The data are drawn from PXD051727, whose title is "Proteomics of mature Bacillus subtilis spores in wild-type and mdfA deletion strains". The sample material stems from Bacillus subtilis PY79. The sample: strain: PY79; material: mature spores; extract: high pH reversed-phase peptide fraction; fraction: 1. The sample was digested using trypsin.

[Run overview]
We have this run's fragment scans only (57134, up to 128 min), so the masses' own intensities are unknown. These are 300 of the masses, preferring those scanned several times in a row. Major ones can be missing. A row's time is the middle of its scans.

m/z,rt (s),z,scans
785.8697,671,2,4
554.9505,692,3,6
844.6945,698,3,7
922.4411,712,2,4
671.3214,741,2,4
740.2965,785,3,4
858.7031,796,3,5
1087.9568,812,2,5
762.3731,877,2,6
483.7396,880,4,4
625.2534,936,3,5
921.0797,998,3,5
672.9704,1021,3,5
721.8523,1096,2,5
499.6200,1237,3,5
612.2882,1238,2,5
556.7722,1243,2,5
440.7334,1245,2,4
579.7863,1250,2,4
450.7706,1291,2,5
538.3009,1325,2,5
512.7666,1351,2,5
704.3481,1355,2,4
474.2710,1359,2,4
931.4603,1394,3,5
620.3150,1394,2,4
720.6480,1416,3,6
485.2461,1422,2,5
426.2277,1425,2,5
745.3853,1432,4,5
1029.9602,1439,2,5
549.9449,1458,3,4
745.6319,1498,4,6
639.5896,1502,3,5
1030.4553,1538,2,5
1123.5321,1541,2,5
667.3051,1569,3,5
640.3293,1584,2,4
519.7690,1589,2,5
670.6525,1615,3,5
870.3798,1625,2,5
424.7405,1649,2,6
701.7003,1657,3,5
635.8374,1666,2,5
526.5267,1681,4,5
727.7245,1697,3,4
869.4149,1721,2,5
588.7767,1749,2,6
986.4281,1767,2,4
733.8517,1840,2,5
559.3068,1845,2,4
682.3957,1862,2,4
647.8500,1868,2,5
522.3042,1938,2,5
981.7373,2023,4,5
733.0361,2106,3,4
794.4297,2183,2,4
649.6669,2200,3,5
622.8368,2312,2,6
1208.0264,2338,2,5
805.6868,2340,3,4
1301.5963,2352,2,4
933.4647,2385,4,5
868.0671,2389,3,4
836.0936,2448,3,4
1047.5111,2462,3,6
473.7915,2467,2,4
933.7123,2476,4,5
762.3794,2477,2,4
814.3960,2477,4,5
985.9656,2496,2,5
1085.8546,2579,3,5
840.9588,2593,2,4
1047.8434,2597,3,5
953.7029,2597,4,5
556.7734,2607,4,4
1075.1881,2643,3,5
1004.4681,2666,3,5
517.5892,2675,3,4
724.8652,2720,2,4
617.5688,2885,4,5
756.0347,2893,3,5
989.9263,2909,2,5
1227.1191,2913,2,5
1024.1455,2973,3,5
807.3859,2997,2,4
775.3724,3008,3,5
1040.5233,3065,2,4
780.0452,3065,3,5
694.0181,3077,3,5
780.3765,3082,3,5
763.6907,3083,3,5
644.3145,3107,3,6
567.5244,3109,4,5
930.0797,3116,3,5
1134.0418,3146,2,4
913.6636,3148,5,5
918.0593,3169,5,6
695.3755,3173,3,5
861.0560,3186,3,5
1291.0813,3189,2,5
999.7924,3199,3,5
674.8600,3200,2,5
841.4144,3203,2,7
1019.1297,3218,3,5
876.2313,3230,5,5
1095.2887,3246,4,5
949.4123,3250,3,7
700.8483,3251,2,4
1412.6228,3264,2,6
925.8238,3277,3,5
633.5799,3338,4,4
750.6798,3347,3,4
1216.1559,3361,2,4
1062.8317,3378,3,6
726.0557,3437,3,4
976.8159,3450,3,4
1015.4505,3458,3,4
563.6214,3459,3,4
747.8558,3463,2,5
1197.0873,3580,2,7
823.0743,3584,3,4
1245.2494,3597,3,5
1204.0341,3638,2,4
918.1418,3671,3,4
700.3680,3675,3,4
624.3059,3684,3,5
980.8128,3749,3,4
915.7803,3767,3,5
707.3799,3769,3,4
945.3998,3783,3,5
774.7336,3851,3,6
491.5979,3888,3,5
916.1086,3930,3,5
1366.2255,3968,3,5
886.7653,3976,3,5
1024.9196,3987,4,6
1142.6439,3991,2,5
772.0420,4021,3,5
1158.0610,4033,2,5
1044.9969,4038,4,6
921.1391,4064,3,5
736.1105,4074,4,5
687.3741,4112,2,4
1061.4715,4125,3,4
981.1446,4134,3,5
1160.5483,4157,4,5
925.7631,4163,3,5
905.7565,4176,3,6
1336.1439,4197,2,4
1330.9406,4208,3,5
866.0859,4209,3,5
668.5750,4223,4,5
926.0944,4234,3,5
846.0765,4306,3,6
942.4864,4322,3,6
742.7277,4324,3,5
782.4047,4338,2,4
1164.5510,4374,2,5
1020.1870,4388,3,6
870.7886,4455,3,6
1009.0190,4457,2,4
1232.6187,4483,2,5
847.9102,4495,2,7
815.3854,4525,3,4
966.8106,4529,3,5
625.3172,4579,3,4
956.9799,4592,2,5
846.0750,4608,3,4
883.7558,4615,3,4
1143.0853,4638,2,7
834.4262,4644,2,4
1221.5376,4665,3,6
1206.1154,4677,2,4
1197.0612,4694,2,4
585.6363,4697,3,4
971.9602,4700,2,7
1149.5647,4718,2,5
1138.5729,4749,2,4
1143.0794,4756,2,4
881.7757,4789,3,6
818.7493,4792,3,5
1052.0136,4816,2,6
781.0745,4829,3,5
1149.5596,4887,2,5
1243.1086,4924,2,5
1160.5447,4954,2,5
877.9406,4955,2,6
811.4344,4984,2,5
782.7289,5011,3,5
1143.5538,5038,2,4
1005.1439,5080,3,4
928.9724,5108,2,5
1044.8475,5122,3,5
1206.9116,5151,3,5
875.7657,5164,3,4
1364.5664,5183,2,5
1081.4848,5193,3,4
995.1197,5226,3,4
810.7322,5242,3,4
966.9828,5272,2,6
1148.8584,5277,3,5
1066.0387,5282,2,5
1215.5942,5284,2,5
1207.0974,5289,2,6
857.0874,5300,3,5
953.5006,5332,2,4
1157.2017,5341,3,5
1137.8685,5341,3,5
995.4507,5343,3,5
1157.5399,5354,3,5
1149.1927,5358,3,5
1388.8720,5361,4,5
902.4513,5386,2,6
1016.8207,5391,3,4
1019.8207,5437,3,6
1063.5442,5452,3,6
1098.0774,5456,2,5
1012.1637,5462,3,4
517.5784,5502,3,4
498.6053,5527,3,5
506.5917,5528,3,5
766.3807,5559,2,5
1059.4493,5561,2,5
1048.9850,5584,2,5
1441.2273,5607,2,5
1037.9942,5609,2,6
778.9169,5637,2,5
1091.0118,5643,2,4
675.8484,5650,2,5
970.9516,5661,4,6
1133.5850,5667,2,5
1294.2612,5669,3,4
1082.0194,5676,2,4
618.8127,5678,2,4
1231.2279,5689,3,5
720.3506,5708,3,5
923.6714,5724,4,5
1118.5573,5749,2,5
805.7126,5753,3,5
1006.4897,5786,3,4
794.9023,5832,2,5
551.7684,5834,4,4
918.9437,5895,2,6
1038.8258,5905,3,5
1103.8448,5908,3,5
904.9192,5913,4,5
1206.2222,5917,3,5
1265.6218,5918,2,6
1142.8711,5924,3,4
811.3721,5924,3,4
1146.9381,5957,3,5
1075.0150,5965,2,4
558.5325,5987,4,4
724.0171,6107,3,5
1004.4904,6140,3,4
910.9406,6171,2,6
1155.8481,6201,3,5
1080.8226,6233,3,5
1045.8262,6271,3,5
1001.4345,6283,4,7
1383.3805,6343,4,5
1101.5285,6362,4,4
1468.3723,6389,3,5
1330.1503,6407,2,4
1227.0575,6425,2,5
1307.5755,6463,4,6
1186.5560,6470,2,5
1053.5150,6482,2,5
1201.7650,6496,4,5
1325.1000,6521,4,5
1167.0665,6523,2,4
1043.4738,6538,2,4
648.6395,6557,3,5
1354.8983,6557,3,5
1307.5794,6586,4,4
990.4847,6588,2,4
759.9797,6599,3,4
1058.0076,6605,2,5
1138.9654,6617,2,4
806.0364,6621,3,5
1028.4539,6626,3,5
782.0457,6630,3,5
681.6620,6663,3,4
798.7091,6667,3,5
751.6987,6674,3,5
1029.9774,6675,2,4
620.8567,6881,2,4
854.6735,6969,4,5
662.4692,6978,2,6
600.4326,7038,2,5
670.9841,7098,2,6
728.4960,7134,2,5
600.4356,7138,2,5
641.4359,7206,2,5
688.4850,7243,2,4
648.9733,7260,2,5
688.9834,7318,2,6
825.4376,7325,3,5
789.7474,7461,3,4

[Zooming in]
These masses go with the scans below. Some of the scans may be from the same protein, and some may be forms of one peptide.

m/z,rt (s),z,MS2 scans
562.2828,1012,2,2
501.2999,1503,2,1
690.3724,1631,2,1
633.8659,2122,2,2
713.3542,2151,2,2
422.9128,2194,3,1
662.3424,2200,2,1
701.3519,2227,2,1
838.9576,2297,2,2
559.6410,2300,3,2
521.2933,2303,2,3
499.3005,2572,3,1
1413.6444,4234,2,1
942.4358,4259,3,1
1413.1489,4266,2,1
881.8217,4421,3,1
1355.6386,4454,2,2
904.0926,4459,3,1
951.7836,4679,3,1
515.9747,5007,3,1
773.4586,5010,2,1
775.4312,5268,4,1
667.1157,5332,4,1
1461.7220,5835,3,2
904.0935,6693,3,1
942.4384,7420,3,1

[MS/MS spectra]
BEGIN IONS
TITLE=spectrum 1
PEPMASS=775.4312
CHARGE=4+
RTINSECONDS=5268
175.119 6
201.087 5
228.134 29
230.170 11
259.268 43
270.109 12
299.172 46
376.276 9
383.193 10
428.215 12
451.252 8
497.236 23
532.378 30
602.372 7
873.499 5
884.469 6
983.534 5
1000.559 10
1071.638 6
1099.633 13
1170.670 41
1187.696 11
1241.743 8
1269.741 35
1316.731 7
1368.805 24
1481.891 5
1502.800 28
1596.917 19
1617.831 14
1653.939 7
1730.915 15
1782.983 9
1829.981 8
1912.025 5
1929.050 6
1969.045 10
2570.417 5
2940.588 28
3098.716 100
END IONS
Top candidate: (+229.16)-AIDRSEVVAVVLDGEEGIIEQDK(+229.16)R 99%
Source protein: GTPase Der (der, P50743)
Fragment annotation: 3098.716 (prec+), 1170.670 (b9+), 1269.741 (b10+), 532.378 (y2+), 1502.800 (y11+), 1368.805 (b11+), 1596.917 (b13+), 1730.915 (y13+), 1617.831 (y12+), 1099.633 (b8+), 230.170 (tag ion), 1187.696 (y8+), 1969.045 (b17+), 1000.559 (b7+), 1782.983 (b15+), 1829.981 (y14+), 451.252 (b6++), 1241.743 (a10+), 1316.731 (y9+), 1653.939 (b14+), 884.469 (b6-NH3+), 175.119 (y1+), 1929.050 (y15+), 1071.638 (a8+), 1481.891 (b12+), 2570.417 (y21+), 1912.025 (b16+), 983.534 (b7-NH3+)

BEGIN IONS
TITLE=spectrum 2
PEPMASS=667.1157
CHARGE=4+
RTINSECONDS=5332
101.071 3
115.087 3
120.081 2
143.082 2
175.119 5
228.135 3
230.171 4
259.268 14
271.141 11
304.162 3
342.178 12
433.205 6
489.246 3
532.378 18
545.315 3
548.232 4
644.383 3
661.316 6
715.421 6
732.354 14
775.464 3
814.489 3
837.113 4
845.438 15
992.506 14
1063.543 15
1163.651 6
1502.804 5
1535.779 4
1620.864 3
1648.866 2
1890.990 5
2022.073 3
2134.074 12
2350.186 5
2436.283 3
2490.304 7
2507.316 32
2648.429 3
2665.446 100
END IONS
Compared with scan 1, this peptide measures about 433.26 Da lighter. Recurring here: scan 1's y1+, y2+ and y11+. Moved by the same mass: scan 1's b13+ to 1163.651 (b9+ here), b17+ to 1535.779 (b13+ here).
Top candidate: (+229.16)-SEVVAVVLDGEEGIIEQDK(+229.16)R plus a sodium ion in place of a proton (+21.982 Da), site not determined 90%
Source protein: GTPase Der (der, P50743)
Fragment annotation: 2665.446 (prec+), 532.378 (y2+), 2134.074 (b18+), 715.421 (b5+), 1163.651 (b9+), 1502.804 (y11+), 175.119 (y1+), 1890.990 (b16+), 1535.779 (b13+), 230.171 (tag ion), 644.383 (b4+), 775.464 (y4+), 545.315 (b3+), 814.489 (b6+), 1620.864 (a14+), 2022.073 (y16+), 101.071 (immonium Q), 1648.866 (b14+)

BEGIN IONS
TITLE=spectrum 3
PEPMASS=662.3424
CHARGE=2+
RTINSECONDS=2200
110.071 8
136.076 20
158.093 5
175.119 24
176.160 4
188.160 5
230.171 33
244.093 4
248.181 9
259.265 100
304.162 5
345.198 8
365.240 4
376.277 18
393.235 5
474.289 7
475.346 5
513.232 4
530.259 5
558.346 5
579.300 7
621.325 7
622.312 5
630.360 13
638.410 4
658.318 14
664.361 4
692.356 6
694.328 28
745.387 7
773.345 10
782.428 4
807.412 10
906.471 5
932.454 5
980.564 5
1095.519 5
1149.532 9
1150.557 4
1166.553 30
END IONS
Top candidate: (+229.16)-YADDIVQDR 99%
Source protein: Putative aminopeptidase YtoP (ytoP, O34924)
Fragment annotation: 230.171 (tag ion), 694.328 (b4+), 175.119 (y1+), 136.076 (immonium Y), 630.360 (y5+), 807.412 (b5+), 745.387 (y6+), 579.300 (b3+), 393.235 (b1+), 158.093 (y1-NH3+), 365.240 (a1+)

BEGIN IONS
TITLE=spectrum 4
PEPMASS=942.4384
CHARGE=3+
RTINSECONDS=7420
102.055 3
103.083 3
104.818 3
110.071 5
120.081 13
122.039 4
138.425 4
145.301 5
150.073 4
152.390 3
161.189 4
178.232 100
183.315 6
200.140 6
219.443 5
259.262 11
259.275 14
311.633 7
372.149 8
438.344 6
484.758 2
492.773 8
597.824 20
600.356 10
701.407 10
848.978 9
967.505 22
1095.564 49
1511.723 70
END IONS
Top candidate: (+229.16)-GLAETHEQVSDDYFEGTIDQNLD 90%
Source protein: Uncharacterized protein YozQ (yozQ, Q7WY68)
Fragment annotation: 1511.723 (b12+), 1095.564 (b8+), 967.505 (b7+), 597.824 (b9++), 120.081 (immonium F), 701.407 (b5+), 600.356 (b4+), 110.071 (immonium H), 102.055 (immonium E)

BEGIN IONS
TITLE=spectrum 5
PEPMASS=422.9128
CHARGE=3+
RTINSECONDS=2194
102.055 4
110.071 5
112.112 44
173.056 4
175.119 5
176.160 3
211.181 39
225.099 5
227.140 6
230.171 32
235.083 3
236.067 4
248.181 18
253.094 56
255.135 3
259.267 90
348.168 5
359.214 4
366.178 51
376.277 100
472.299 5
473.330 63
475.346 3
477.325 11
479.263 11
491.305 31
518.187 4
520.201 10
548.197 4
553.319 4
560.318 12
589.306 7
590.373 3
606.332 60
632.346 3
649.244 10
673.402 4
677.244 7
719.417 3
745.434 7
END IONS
Top candidate: DHIIISDPK(+229.16) 99%
Source protein: Spore coat protein GerQ (gerQ, P39620)
Fragment annotation: 376.277 (y1+), 473.330 (y2+), 253.094 (b2+), 366.178 (b3+), 230.171 (tag ion), 479.263 (b4+), 348.168 (b3-H2O+), 225.099 (a2+), 110.071 (immonium H), 235.083 (b2-H2O+)

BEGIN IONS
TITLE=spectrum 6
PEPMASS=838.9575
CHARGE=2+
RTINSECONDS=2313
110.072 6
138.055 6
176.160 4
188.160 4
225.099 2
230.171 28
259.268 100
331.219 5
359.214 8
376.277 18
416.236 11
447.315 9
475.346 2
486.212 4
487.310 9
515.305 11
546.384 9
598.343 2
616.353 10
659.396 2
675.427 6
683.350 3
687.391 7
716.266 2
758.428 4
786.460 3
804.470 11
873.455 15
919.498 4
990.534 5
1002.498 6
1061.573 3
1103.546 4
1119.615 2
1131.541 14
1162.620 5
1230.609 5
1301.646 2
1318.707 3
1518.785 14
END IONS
Top candidate: (+229.16)-EGVTAADEEVAK(+229.16) 99%
Source protein: GTPase Der (der, P50743)
Fragment annotation: 230.171 (tag ion), 376.277 (y1+), 873.455 (b7+), 1131.541 (b9+), 804.470 (y5+), 515.305 (b3+), 416.236 (b2+), 616.353 (b4+), 487.310 (a3+), 447.315 (y2+), 546.384 (y3+), 359.214 (b1+), 687.391 (b5+), 1002.498 (b8+), 675.427 (y4+), 990.534 (y7+), 1230.609 (b10+), 331.219 (a1+), 1162.620 (y9+), 758.428 (b6+), 1103.546 (a9+), 919.498 (y6+), 1061.573 (y8+), 1318.707 (y11+), 786.460 (y5-H2O+), 598.343 (b4-H2O+), 659.396 (a5+), 1301.646 (b11+)

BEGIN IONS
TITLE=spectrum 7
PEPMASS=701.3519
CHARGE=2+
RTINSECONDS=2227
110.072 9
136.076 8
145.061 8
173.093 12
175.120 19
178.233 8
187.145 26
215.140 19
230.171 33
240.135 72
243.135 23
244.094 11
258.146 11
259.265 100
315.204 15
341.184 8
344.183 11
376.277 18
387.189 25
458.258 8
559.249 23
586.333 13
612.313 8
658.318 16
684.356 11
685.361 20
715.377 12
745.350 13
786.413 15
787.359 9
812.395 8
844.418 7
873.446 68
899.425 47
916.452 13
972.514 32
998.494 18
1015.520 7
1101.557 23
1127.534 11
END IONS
Top candidate: no peptide assigned

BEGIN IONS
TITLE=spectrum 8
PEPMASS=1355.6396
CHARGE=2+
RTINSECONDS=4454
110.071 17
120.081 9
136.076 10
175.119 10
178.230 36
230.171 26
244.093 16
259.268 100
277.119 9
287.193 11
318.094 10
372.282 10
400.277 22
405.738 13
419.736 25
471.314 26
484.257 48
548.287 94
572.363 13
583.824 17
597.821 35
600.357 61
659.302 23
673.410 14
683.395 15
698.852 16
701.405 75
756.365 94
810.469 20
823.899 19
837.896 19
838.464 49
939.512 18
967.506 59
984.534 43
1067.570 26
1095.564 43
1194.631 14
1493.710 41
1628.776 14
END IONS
Against scan 4, the neutral mass is about 115.03 Da lighter. The peaks in common include scan 4's b4+, b5+, b7+ and b8+.
Top candidate: (+229.16)-GLAETHEQVSDDYFEGTIDQNL 99%
Source protein: Uncharacterized protein YozQ (yozQ, Q7WY68)
Fragment annotation: 756.365 (b12++), 701.405 (b5+), 600.357 (b4+), 967.506 (b7+), 838.464 (b6+), 1095.564 (b8+), 1493.710 (b12-H2O+), 471.314 (b3+), 230.171 (tag ion), 1067.570 (a8+), 400.277 (b2+), 810.469 (a6+), 837.896 (b13++), 939.512 (a7+), 110.071 (immonium H), 244.093 (int(DQ)), 698.852 (b11++), 683.395 (b5-H2O+), 1194.631 (b9+), 673.410 (a5+), 572.363 (a4+), 287.193 (b1+), 372.282 (a2+), 318.094 (int(SDD)), 136.076 (immonium Y), 277.119 (int(FE)), 120.081 (immonium F)

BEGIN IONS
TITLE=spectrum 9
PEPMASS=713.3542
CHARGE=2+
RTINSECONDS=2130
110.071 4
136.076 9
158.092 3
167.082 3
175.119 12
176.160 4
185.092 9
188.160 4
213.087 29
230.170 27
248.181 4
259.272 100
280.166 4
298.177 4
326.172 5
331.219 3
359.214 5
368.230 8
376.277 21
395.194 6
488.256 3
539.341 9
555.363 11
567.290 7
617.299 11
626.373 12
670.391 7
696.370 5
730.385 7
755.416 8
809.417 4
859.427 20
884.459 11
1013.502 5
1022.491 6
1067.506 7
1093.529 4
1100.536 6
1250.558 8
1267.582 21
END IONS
Top candidate: (+229.16)-EEEIEYAASR 99%
Source protein: Argininosuccinate synthase (argG, O34347)
Fragment annotation: 230.170 (tag ion), 859.427 (b5+), 175.119 (y1+), 617.299 (b3+), 136.076 (immonium Y), 1067.506 (y9+), 730.385 (b4+), 567.290 (y5+), 1022.491 (b6+), 359.214 (b1+), 1093.529 (b7+), 809.417 (y7+), 158.092 (y1-NH3+), 488.256 (b2+), 331.219 (a1+)

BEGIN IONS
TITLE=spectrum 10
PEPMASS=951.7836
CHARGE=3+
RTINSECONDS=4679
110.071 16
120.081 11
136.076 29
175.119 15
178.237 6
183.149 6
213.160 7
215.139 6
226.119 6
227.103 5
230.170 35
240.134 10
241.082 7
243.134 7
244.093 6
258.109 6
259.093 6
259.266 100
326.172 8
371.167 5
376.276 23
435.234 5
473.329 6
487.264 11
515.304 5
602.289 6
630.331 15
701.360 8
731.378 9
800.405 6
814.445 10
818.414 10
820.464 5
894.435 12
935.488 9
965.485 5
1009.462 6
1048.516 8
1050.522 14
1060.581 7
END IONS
Top candidate: (+229.16)-DAVDTSFTYN(+0.98)QQEFVIVDTAGM(+15.99)R 25%; else (+229.16)-DAVDTSFTYNQ(+0.98)QEFVIVDTAGM(+15.99)R 5%; else (+229.16)-DAVDTSFTYNQQ(+0.98)EFVIVDTAGM(+15.99)R 5%
Source protein: GTPase Der (der, P50743), if the peptide is right
Fragment annotation (top candidate): 230.170 (tag ion), 136.076 (immonium Y), 630.331 (b4+), 175.119 (y1+), 487.264 (y5-CH4SO+), 120.081 (immonium F), 814.445 (y8-CH4SO+), 818.414 (b6+), 731.378 (b5+), 701.360 (y7-CH4SO+), 1048.516 (b8-H2O+), 1060.581 (y10-CH4SO+), 800.405 (b6-H2O+), 1009.462 (y17-H2O++), 602.289 (y6-CH4SO+), 965.485 (b7+), 515.304 (b3+)

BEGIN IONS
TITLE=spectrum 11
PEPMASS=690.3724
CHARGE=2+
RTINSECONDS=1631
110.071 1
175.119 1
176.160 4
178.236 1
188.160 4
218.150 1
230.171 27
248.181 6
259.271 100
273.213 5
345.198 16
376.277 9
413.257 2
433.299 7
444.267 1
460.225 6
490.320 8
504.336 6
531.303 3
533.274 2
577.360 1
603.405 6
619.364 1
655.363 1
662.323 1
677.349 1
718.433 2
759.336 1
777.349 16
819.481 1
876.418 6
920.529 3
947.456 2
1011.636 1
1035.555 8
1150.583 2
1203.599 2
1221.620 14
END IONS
Top candidate: (+229.16)-N(+0.98)DTTDVAGK(+229.16) 99%
Source protein: Uncharacterized protein YozQ (yozQ, Q7WY68)
Fragment annotation: 230.171 (tag ion), 345.198 (b1+), 777.349 (b5+), 376.277 (y1+), 1035.555 (y8+), 433.299 (y2+), 603.405 (y4+), 504.336 (y3+), 460.225 (b2+), 876.418 (b6+), 920.529 (y7+), 947.456 (b7+), 718.433 (y5+), 533.274 (a3+), 819.481 (y6+), 662.323 (b4+), 759.336 (b5-H2O+)

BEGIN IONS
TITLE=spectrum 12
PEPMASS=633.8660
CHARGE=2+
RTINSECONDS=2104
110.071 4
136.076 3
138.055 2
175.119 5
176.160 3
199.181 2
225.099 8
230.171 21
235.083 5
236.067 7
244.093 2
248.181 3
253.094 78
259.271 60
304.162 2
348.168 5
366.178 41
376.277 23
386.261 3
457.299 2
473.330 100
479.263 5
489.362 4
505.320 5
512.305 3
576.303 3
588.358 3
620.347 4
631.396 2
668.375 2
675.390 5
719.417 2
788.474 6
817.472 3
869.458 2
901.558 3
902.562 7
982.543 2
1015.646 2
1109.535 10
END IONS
Same neutral mass as scan 5, in a different charge state, but 2 min earlier. The peaks in common include that scan's b2+, b3+, b4+, y1+ and y2+.
Top candidate: DHIIISDPK(+229.16) 99%
Source protein: Spore coat protein GerQ (gerQ, P39620)
Fragment annotation: 473.330 (y2+), 253.094 (b2+), 366.178 (b3+), 376.277 (y1+), 230.171 (tag ion), 225.099 (a2+), 788.474 (y5+), 348.168 (b3-H2O+), 235.083 (b2-H2O+), 675.390 (y4+), 479.263 (b4+), 110.071 (immonium H), 901.558 (y6+), 588.358 (y3+)

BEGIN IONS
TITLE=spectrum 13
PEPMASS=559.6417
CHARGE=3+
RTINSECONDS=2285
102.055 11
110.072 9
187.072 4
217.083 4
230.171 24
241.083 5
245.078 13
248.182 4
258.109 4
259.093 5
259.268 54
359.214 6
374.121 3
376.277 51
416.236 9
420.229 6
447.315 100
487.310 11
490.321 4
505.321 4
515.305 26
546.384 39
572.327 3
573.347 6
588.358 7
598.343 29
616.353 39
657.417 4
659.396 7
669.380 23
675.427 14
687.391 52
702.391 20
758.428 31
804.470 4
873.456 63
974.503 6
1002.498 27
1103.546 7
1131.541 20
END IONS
Same neutral mass as scan 6, in a different charge state and at about the same time. The peaks in common include scan 6's b7+, b8+, b9+, y1+, y2+, y3+, y4+ and y5+.
Top candidate: (+229.16)-EGVTAADEEVAK(+229.16) 99%
Source protein: GTPase Der (der, P50743)
Fragment annotation: 447.315 (y2+), 873.456 (b7+), 687.391 (b5+), 376.277 (y1+), 546.384 (y3+), 616.353 (b4+), 758.428 (b6+), 598.343 (b4-H2O+), 1002.498 (b8+), 515.305 (b3+), 230.171 (tag ion), 669.380 (b5-H2O+), 1131.541 (b9+), 675.427 (y4+), 245.078 (int(DE)), 102.055 (immonium E), 487.310 (a3+), 416.236 (b2+), 1103.546 (a9+), 659.396 (a5+), 588.358 (a4+), 359.214 (b1+), 974.503 (a8+), 259.093 (int(EE)), 241.083 (int(EE-H2O)), 217.083 (int(DE-CO)), 657.417 (y4-H2O+), 187.072 (int(AD)), 804.470 (y5+), 258.109 (int(AAD)), 374.121 (int(DEE))

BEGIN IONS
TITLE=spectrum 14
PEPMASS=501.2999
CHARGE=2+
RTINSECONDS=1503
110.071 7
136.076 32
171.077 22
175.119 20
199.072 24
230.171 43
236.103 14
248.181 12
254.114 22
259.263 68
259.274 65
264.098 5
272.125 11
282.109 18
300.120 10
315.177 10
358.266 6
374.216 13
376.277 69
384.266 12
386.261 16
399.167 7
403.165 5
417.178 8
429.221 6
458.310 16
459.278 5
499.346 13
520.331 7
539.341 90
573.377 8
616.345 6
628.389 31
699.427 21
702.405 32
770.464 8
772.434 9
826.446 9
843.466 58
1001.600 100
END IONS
Top candidate: (+229.16)-GVIEAAGR 90%
Source protein: Spore coat protein GerQ (gerQ, P39620)
Fragment annotation: 1001.600 (prec+), 230.171 (tag ion), 628.389 (b4+), 699.427 (b5+), 175.119 (y1+), 386.261 (b2+), 499.346 (b3+), 374.216 (y4+), 770.464 (b6+), 358.266 (a2+), 616.345 (y6+)

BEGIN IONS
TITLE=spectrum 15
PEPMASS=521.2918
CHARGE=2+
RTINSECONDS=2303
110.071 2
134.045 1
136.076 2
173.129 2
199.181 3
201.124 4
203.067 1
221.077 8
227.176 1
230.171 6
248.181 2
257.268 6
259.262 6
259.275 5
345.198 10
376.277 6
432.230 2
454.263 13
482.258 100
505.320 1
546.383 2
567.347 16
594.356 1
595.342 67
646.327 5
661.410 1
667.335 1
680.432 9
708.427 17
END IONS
Top candidate: (+229.16)-DHIIISD 80%; else (+229.16)-DHILISD 20%
Source protein: Spore coat protein GerQ (gerQ, P39620) (or a close relative)
Fragment annotation (top candidate): 482.258 (b2+), 595.342 (b3+), 708.427 (b4+), 567.347 (a3+), 454.263 (a2+), 345.198 (b1+), 680.432 (a4+), 221.077 (y2+), 230.171 (tag ion), 201.124 (int(IS)), 199.181 (int(II-CO)), 173.129 (int(IS-CO)), 110.071 (immonium H), 134.045 (y1+), 203.067 (y2-H2O+), 227.176 (int(II))

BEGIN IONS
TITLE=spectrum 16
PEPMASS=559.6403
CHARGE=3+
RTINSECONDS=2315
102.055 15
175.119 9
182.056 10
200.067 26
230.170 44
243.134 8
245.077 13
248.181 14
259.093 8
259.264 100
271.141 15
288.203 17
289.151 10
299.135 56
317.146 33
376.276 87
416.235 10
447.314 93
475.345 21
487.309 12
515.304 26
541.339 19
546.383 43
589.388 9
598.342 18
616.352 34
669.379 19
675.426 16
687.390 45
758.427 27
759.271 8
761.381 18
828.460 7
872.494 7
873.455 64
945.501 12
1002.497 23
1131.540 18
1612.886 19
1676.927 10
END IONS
The same neutral mass as scan 6, in a different charge state and at about the same time. Recurring here: that scan's b6+, b7+, b8+, b9+, y1+, y2+, y3+ and y4+.
Top candidate: (+229.16)-EGVTAADEEVAK(+229.16) 99%
Source protein: GTPase Der (der, P50743)
Fragment annotation: 447.314 (y2+), 376.276 (y1+), 873.455 (b7+), 687.390 (b5+), 230.170 (tag ion), 546.383 (y3+), 616.352 (b4+), 758.427 (b6+), 515.304 (b3+), 1002.497 (b8+), 669.379 (b5-H2O+), 598.342 (b4-H2O+), 1131.540 (b9+), 675.426 (y4+), 102.055 (immonium E), 245.077 (int(DE)), 487.309 (a3+), 416.235 (b2+), 259.093 (int(EE))

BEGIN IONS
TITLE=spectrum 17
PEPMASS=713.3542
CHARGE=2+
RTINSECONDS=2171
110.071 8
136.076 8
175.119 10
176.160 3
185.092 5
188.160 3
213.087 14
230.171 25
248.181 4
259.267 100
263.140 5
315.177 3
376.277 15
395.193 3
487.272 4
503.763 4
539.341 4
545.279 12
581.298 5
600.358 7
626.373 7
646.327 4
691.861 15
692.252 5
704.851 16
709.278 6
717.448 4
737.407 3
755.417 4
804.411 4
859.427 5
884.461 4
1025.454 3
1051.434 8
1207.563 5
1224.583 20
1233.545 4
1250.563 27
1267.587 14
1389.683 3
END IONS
Top candidate: (+229.16)-EEEIEYAASR 60%
Source protein: Argininosuccinate synthase (argG, O34347), if the peptide is right
Fragment annotation: 230.171 (tag ion), 704.851 (prec-NH3++), 175.119 (y1+), 136.076 (immonium Y), 859.427 (b5+), 315.177 (y3-H2O+)

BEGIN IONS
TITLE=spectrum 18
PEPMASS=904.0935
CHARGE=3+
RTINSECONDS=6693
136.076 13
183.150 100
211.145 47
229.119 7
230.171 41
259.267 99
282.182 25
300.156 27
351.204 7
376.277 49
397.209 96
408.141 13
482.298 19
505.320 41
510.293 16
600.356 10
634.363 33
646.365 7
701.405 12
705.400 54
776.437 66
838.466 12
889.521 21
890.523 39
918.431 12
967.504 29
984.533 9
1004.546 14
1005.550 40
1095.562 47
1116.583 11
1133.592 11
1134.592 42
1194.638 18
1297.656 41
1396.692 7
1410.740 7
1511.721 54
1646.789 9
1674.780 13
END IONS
The same neutral mass as scan 8, in a different charge state, but 37 min later. Shared peaks include scan 8's b4+, b5+, b6+, b7+, b8+ and b9+.
Top candidate: (+229.16)-GLAETHEQVSDDYFEGTIDQNL 90%
Source protein: Uncharacterized protein YozQ (yozQ, Q7WY68)
Fragment annotation: 1511.721 (b12+), 1095.562 (b8+), 230.171 (tag ion), 967.504 (b7+), 1194.638 (b9+), 136.076 (immonium Y), 1674.780 (b13+), 838.466 (b6+), 701.405 (b5+), 600.356 (b4+), 1646.789 (a13+), 229.119 (y2-NH3+), 1396.692 (b11+)

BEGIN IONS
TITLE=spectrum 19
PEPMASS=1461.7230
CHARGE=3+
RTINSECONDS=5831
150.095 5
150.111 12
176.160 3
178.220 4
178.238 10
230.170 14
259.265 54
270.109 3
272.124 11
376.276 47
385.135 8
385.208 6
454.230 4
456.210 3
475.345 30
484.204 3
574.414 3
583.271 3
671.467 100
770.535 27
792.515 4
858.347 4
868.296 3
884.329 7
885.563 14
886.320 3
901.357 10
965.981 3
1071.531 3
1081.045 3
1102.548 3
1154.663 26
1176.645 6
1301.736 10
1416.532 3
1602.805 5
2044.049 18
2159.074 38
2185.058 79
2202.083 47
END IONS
Top candidate: none found

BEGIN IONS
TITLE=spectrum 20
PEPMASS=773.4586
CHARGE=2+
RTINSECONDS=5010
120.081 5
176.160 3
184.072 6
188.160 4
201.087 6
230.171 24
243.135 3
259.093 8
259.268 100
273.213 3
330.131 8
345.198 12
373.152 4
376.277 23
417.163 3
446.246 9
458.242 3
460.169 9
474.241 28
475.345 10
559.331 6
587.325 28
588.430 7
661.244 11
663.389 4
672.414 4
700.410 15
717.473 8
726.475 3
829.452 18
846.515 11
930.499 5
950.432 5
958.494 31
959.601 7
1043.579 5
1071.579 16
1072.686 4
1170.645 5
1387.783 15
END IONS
Top candidate: (+229.16)-DELIEELVK(+229.16) 99%
Source protein: UPF0297 protein YrzL (yrzL, Q7WY61)
Fragment annotation: 958.494 (b6+), 474.241 (b2+), 587.325 (b3+), 230.171 (tag ion), 376.277 (y1+), 829.452 (b5+), 1071.579 (b7+), 700.410 (b4+), 345.198 (b1+), 846.515 (y5+), 475.345 (y2+), 446.246 (a2+), 717.473 (y4+), 259.093 (int(EE)), 588.430 (y3+), 959.601 (y6+), 559.331 (a3+), 1170.645 (b8+), 1043.579 (a7+), 930.499 (a6+), 1072.686 (y7+), 672.414 (a4+), 243.135 (int(EL))

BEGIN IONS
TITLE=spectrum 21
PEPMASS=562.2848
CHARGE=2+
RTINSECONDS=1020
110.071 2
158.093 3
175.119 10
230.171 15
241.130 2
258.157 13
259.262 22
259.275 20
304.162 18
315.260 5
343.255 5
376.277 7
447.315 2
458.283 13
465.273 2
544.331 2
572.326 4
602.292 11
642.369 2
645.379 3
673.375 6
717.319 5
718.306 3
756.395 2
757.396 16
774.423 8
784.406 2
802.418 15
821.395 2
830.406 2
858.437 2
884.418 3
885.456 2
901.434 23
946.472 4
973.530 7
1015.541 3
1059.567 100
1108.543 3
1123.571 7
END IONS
Top candidate: (+229.16)-LDNTEM(+15.99)R 99%
Source protein: GTPase Der (der, P50743)
Fragment annotation: 802.418 (b5+), 230.171 (tag ion), 458.283 (b2+), 258.157 (y2-CH4SO+), 602.292 (y5-CH4SO+), 175.119 (y1+), 774.423 (a5+), 1123.571 (prec+), 673.375 (b4+), 343.255 (b1+), 315.260 (a1+), 717.319 (y6-CH4SO+), 572.326 (b3+), 158.093 (y1-NH3+), 645.379 (a4+), 784.406 (b5-H2O+), 885.456 (b6-CH4SO+), 544.331 (a3+)

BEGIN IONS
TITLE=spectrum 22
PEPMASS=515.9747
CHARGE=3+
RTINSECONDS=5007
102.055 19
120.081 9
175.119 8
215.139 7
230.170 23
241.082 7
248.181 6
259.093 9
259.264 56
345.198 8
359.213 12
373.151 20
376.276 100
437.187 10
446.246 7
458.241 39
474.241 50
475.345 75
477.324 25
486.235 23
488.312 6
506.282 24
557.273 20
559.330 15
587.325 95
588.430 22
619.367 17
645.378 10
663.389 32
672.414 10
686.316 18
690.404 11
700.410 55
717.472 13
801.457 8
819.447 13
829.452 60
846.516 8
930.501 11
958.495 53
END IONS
Same neutral mass as scan 20, in a different charge state and at about the same time. The peaks in common include scan 20's b4+, b5+, b6+, y1+, y2+, y3+, y4+ and y5+.
Top candidate: (+229.16)-DELIEELVK(+229.16) 99%
Source protein: UPF0297 protein YrzL (yrzL, Q7WY61)
Fragment annotation: 376.276 (y1+), 587.325 (b3+), 475.345 (y2+), 829.452 (b5+), 700.410 (b4+), 958.495 (b6+), 474.241 (b2+), 230.170 (tag ion), 588.430 (y3+), 102.055 (immonium E), 559.330 (a3+), 717.472 (y4+), 930.501 (a6+), 672.414 (a4+), 259.093 (int(EE)), 801.457 (a5+), 846.516 (y5+), 345.198 (b1+), 241.082 (int(EE-H2O)), 446.246 (a2+)

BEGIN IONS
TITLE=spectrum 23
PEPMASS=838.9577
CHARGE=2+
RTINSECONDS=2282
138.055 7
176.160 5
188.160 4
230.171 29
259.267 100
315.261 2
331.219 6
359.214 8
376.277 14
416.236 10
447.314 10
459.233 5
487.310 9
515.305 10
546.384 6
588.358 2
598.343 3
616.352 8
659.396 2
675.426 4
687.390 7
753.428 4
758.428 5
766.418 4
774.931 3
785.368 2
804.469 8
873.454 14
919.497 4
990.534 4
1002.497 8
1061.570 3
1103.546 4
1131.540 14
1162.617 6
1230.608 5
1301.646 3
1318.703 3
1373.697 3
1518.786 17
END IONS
The same precursor as scan 6. The peaks in common include that scan's y3+, y4+, y5+, y6+, y7+, y8+, y9+ and y11+.
Top candidate: (+229.16)-EGVTAADEEVAK(+229.16) 99%
Source protein: GTPase Der (der, P50743)
Fragment annotation: 230.171 (tag ion), 873.454 (b7+), 1131.540 (b9+), 376.277 (y1+), 515.305 (b3+), 447.314 (y2+), 416.236 (b2+), 487.310 (a3+), 804.469 (y5+), 616.352 (b4+), 359.214 (b1+), 1002.497 (b8+), 687.390 (b5+), 1162.617 (y9+), 331.219 (a1+), 546.384 (y3+), 758.428 (b6+), 1230.608 (b10+), 1103.546 (a9+), 919.497 (y6+), 675.426 (y4+), 990.534 (y7+), 1061.570 (y8+), 1301.646 (b11+), 1318.703 (y11+), 598.343 (b4-H2O+), 588.358 (a4+), 659.396 (a5+)

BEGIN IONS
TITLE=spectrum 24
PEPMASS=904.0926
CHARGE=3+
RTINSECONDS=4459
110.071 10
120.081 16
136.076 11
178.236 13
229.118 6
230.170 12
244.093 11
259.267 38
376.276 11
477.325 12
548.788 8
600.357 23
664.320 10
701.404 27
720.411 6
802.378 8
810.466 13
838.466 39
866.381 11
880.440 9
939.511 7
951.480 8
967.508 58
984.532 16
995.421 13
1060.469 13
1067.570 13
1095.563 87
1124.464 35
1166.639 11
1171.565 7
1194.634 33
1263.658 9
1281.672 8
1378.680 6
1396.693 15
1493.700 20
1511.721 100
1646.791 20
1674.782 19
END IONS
The same precursor as scan 18, but 37 min earlier. Recurring here: that scan's b5+, b6+, b7+, b8+, b9+, b11+, b12+ and b13+.
Top candidate: (+229.16)-GLAETHEQVSDDYFEGTIDQNL 90%
Source protein: Uncharacterized protein YozQ (yozQ, Q7WY68)
Fragment annotation: 1511.721 (b12+), 1095.563 (b8+), 967.508 (b7+), 838.466 (b6+), 1194.634 (b9+), 701.404 (b5+), 600.357 (b4+), 1646.791 (a13+), 1493.700 (b12-H2O+), 1674.782 (b13+), 120.081 (immonium F), 1396.693 (b11+), 810.466 (a6+), 1067.570 (a8+), 230.170 (tag ion), 244.093 (int(DQ)), 1166.639 (a9+), 136.076 (immonium Y), 110.071 (immonium H), 1263.658 (b10-H2O+), 1281.672 (b10+), 939.511 (a7+), 1378.680 (b11-H2O+), 229.118 (y2-NH3+)

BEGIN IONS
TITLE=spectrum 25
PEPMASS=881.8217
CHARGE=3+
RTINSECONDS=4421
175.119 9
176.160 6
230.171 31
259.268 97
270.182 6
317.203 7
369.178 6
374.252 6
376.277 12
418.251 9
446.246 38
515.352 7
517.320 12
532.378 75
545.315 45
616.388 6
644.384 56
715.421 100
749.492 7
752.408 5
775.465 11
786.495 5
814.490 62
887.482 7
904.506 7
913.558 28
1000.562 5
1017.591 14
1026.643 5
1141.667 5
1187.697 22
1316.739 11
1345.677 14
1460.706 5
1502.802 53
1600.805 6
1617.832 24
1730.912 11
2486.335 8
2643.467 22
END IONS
Compared with scan 2, this peptide measures about 21.99 Da lighter. Recurring here: that scan's b3+, b4+, b5+, b6+, y1+, y2+, y4+ and y11+. Shifted by that mass: scan 2's b9+ to 1141.667.
Top candidate: (+229.16)-SEVVAVVLDGEEGIIEQDK(+229.16)R 99%
Source protein: GTPase Der (der, P50743)
Fragment annotation: 715.421 (b5+), 532.378 (y2+), 814.490 (b6+), 644.384 (b4+), 1502.802 (y11+), 545.315 (b3+), 446.246 (b2+), 230.171 (tag ion), 913.558 (b7+), 1617.832 (y12+), 1187.697 (y8+), 2643.467 (prec+), 1017.591 (y6+), 517.320 (a3+), 1730.912 (y13+), 1316.739 (y9+), 775.465 (y4+), 418.251 (a2+), 175.119 (y1+), 317.203 (b1+), 515.352 (y2-NH3+), 904.506 (y5+), 887.482 (y5-NH3+), 1600.805 (y12-NH3+), 270.182 (int(VVA)), 616.388 (a4+), 1141.667 (b9+), 1026.643 (b8+), 786.495 (a6+)

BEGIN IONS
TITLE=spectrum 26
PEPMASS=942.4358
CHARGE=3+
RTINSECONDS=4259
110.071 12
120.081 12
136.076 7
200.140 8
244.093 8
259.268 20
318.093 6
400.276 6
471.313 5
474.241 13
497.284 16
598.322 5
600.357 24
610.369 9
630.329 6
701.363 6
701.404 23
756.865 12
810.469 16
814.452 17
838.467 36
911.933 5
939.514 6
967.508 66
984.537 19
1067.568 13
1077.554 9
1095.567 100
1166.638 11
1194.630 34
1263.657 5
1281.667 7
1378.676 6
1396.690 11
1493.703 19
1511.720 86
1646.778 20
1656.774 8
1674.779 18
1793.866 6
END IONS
The same precursor as scan 4, but 53 min earlier. The peaks in common include that scan's b4+, b5+, b7+, b8+ and b12+.
Top candidate: (+229.16)-GLAETHEQVSDDYFEGTIDQNLD 99%
Source protein: Uncharacterized protein YozQ (yozQ, Q7WY68)
Fragment annotation: 1095.567 (b8+), 1511.720 (b12+), 967.508 (b7+), 838.467 (b6+), 1194.630 (b9+), 600.357 (b4+), 701.404 (b5+), 1646.778 (a13+), 1493.703 (b12-H2O+), 1674.779 (b13+), 810.469 (a6+), 1067.568 (a8+), 110.071 (immonium H), 120.081 (immonium F), 1166.638 (a9+), 1396.690 (b11+), 1077.554 (b8-H2O+), 244.093 (int(DQ)), 1656.774 (b13-H2O+), 136.076 (immonium Y), 1281.667 (b10+), 939.514 (a7+), 318.093 (int(SDD)), 400.276 (b2+), 1378.676 (b11-H2O+), 1263.657 (b10-H2O+), 471.313 (b3+)

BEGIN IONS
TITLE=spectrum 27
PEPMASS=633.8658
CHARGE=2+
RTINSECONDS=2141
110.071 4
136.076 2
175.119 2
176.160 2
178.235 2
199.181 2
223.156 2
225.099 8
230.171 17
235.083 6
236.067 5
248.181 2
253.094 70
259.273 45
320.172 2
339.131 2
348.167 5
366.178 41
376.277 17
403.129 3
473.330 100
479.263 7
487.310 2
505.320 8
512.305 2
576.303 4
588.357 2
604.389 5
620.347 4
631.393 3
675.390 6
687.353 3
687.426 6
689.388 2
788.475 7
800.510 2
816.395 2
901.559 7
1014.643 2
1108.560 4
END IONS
Same precursor as scan 12. Recurring here: scan 12's b3+, b4+, y1+, y2+, y3+, y4+, y5+ and y6+.
Top candidate: DHIIISDPK(+229.16) 99%
Source protein: Spore coat protein GerQ (gerQ, P39620)
Fragment annotation: 473.330 (y2+), 253.094 (b2+), 366.178 (b3+), 230.171 (tag ion), 376.277 (y1+), 225.099 (a2+), 788.475 (y5+), 901.559 (y6+), 479.263 (b4+), 675.390 (y4+), 235.083 (b2-H2O+), 348.167 (b3-H2O+), 110.071 (immonium H), 588.357 (y3+), 1014.643 (y7+)

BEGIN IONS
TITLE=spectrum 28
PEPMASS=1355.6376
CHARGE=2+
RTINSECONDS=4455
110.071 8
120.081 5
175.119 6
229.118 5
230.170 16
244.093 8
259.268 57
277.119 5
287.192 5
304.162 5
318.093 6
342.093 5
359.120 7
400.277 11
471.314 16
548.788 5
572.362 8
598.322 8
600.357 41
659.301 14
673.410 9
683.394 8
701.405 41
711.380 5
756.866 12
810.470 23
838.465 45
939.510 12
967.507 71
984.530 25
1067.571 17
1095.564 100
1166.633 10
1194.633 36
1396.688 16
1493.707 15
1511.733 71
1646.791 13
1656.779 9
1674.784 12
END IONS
Same neutral mass as scan 18, at another charge, but 37 min earlier. The peaks in common include that scan's b5+, b6+, b7+, b8+, b9+, b11+, b12+ and b13+.
Top candidate: (+229.16)-GLAETHEQVSDDYFEGTIDQNL 99%
Source protein: Uncharacterized protein YozQ (yozQ, Q7WY68)
Fragment annotation: 1095.564 (b8+), 1511.733 (b12+), 967.507 (b7+), 838.465 (b6+), 701.405 (b5+), 600.357 (b4+), 1194.633 (b9+), 810.470 (a6+), 1067.571 (a8+), 1396.688 (b11+), 230.170 (tag ion), 471.314 (b3+), 1493.707 (b12-H2O+), 1646.791 (a13+), 939.510 (a7+), 1674.784 (b13+), 400.277 (b2+), 1166.633 (a9+), 673.410 (a5+), 1656.779 (b13-H2O+), 110.071 (immonium H), 683.394 (b5-H2O+), 572.362 (a4+), 244.093 (int(DQ)), 318.093 (int(SDD)), 229.118 (y2-NH3+), 120.081 (immonium F), 277.119 (int(FE)), 287.192 (b1+)

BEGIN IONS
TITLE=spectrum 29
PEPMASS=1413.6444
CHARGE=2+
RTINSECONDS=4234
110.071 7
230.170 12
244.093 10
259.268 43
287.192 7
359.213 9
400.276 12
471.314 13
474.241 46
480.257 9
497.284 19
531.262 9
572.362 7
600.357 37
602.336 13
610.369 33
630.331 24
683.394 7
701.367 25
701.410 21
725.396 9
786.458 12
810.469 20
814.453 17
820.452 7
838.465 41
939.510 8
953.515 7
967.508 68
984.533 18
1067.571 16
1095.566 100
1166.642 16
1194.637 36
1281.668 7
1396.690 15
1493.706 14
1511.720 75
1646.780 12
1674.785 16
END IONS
Top candidate: (+229.16)-GLAETHEQVSDDYFEGTIDQNLD as its M+1 isotope 50%; else (+229.16)-GLAETHEQVSDDYFEGTIDQ(+0.98)NLD 30%; else (+229.16)-GLAETHEQVSDDYFEGTIDQN(+0.98)LD 20%
Source protein: Uncharacterized protein YozQ (yozQ, Q7WY68)
Fragment annotation (top candidate): 1095.566 (b8+), 1511.720 (b12+), 967.508 (b7+), 838.465 (b6+), 600.357 (b4+), 1194.637 (b9+), 701.410 (b5+), 810.469 (a6+), 1674.785 (b13+), 1166.642 (a9+), 1067.571 (a8+), 1396.690 (b11+), 1493.706 (b12-H2O+), 471.314 (b3+), 400.276 (b2+), 1646.780 (a13+), 230.170 (tag ion), 244.093 (int(DQ)), 939.510 (a7+), 110.071 (immonium H), 1281.668 (b10+), 572.362 (a4+), 287.192 (b1+), 820.452 (b6-H2O+), 683.394 (b5-H2O+)

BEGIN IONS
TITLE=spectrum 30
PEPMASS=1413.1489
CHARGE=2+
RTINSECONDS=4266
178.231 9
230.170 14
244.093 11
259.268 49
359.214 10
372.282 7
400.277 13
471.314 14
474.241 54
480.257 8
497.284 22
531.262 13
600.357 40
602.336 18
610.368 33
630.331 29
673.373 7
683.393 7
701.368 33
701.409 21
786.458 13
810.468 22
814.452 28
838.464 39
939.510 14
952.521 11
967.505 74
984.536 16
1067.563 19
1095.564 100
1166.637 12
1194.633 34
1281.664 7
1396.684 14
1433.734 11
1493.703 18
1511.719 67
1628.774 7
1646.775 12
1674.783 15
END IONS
The same neutral mass as scan 26, at another charge and at about the same time. Shared peaks include that scan's b6+, b7+, b8+, b9+, b10+, b11+, b12+ and b13+.
Top candidate: (+229.16)-GLAETHEQVSDDYFEGTIDQNLD 99%
Source protein: Uncharacterized protein YozQ (yozQ, Q7WY68)
Fragment annotation: 1095.564 (b8+), 967.505 (b7+), 1511.719 (b12+), 600.357 (b4+), 838.464 (b6+), 1194.633 (b9+), 810.468 (a6+), 701.409 (b5+), 1067.563 (a8+), 1493.703 (b12-H2O+), 1674.783 (b13+), 471.314 (b3+), 230.170 (tag ion), 939.510 (a7+), 1396.684 (b11+), 400.277 (b2+), 1166.637 (a9+), 244.093 (int(DQ)), 372.282 (a2+), 683.393 (b5-H2O+), 1281.664 (b10+)

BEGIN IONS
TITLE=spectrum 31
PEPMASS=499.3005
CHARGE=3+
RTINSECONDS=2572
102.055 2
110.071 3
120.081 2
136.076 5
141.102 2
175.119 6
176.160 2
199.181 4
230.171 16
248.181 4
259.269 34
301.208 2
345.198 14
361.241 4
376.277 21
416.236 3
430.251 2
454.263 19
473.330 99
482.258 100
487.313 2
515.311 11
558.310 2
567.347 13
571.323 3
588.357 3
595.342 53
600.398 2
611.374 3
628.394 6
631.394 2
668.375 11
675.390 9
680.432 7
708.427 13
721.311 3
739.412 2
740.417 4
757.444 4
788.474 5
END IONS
Relative to scan 12, this peptide measures about 229.16 Da heavier. Shared peaks include that scan's y1+, y2+, y3+, y4+ and y5+. Shifted by that mass: that scan's b2+ to 482.258, b3+ to 595.342, b4+ to 708.427.
Top candidate: (+229.16)-DHIIISDPK(+229.16) 99%
Source protein: Spore coat protein GerQ (gerQ, P39620)
Fragment annotation: 482.258 (b2+), 473.330 (y2+), 595.342 (b3+), 376.277 (y1+), 454.263 (a2+), 230.171 (tag ion), 345.198 (b1+), 567.347 (a3+), 708.427 (b4+), 675.390 (y4+), 680.432 (a4+), 788.474 (y5+), 588.357 (y3+), 110.071 (immonium H)

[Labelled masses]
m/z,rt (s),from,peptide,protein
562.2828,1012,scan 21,(+229.16)-LDNTEM(+15.99)R,der
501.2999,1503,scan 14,(+229.16)-GVIEAAGR,gerQ
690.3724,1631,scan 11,(+229.16)-N(+0.98)DTTDVAGK(+229.16),yozQ
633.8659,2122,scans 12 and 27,DHIIISDPK(+229.16),gerQ
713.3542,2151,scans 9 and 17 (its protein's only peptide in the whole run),(+229.16)-EEEIEYAASR,argG (rests on one peptide)
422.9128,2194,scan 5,DHIIISDPK(+229.16),gerQ
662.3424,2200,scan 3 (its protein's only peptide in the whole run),(+229.16)-YADDIVQDR,ytoP (rests on one peptide)
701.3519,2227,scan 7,unassigned,-
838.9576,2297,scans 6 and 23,(+229.16)-EGVTAADEEVAK(+229.16),der
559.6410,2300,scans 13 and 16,(+229.16)-EGVTAADEEVAK(+229.16),der
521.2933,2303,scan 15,(+229.16)-DHIIISD (I or L uncertain),gerQ (or a close relative)
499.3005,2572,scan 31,(+229.16)-DHIIISDPK(+229.16),gerQ
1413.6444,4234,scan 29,(+229.16)-GLAETHEQVSDDYFEGTIDQNLD as its M+1 isotope (uncertain),yozQ
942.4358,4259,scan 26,(+229.16)-GLAETHEQVSDDYFEGTIDQNLD,yozQ
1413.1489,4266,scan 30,(+229.16)-GLAETHEQVSDDYFEGTIDQNLD,yozQ
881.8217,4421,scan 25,(+229.16)-SEVVAVVLDGEEGIIEQDK(+229.16)R,der
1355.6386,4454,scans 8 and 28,(+229.16)-GLAETHEQVSDDYFEGTIDQNL,yozQ
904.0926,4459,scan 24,(+229.16)-GLAETHEQVSDDYFEGTIDQNL,yozQ
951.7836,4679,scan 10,(+229.16)-DAVDTSFTYN(+0.98)QQEFVIVDTAGM(+15.99)R (only a guess),"der, if the peptide is right"
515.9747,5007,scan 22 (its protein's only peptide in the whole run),(+229.16)-DELIEELVK(+229.16),yrzL (rests on one peptide)
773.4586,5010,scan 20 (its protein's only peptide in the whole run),(+229.16)-DELIEELVK(+229.16),yrzL (rests on one peptide)
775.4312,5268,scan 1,(+229.16)-AIDRSEVVAVVLDGEEGIIEQDK(+229.16)R,der
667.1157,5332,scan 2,(+229.16)-SEVVAVVLDGEEGIIEQDK(+229.16)R + a sodium ion in place of a proton (+21.982 Da) (site open),der
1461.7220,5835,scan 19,unassigned,-
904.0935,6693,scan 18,(+229.16)-GLAETHEQVSDDYFEGTIDQNL,yozQ
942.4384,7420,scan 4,(+229.16)-GLAETHEQVSDDYFEGTIDQNLD,yozQ

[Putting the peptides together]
- Scans 1, 2, 6, 13, 16, 21, 23 and 25: 4 peptides of GTPase Der (der, P50743). These scans cover residues 94-105, 121-127 and 254-277 of its 436 residues. Scan 10 may belong here too.
- Scans 4, 8, 11, 18, 24, 26, 28, 29 and 30: 3 peptides of Uncharacterized protein YozQ (yozQ, Q7WY68). These scans cover residues 51-59 and 75-97 of its 97 residues.
- Scans 5, 12, 14, 15, 27 and 31: 3 peptides of Spore coat protein GerQ (gerQ, P39620). These scans cover residues 130-146 of its 181 residues. 1 of the peptides could also come from a close relative.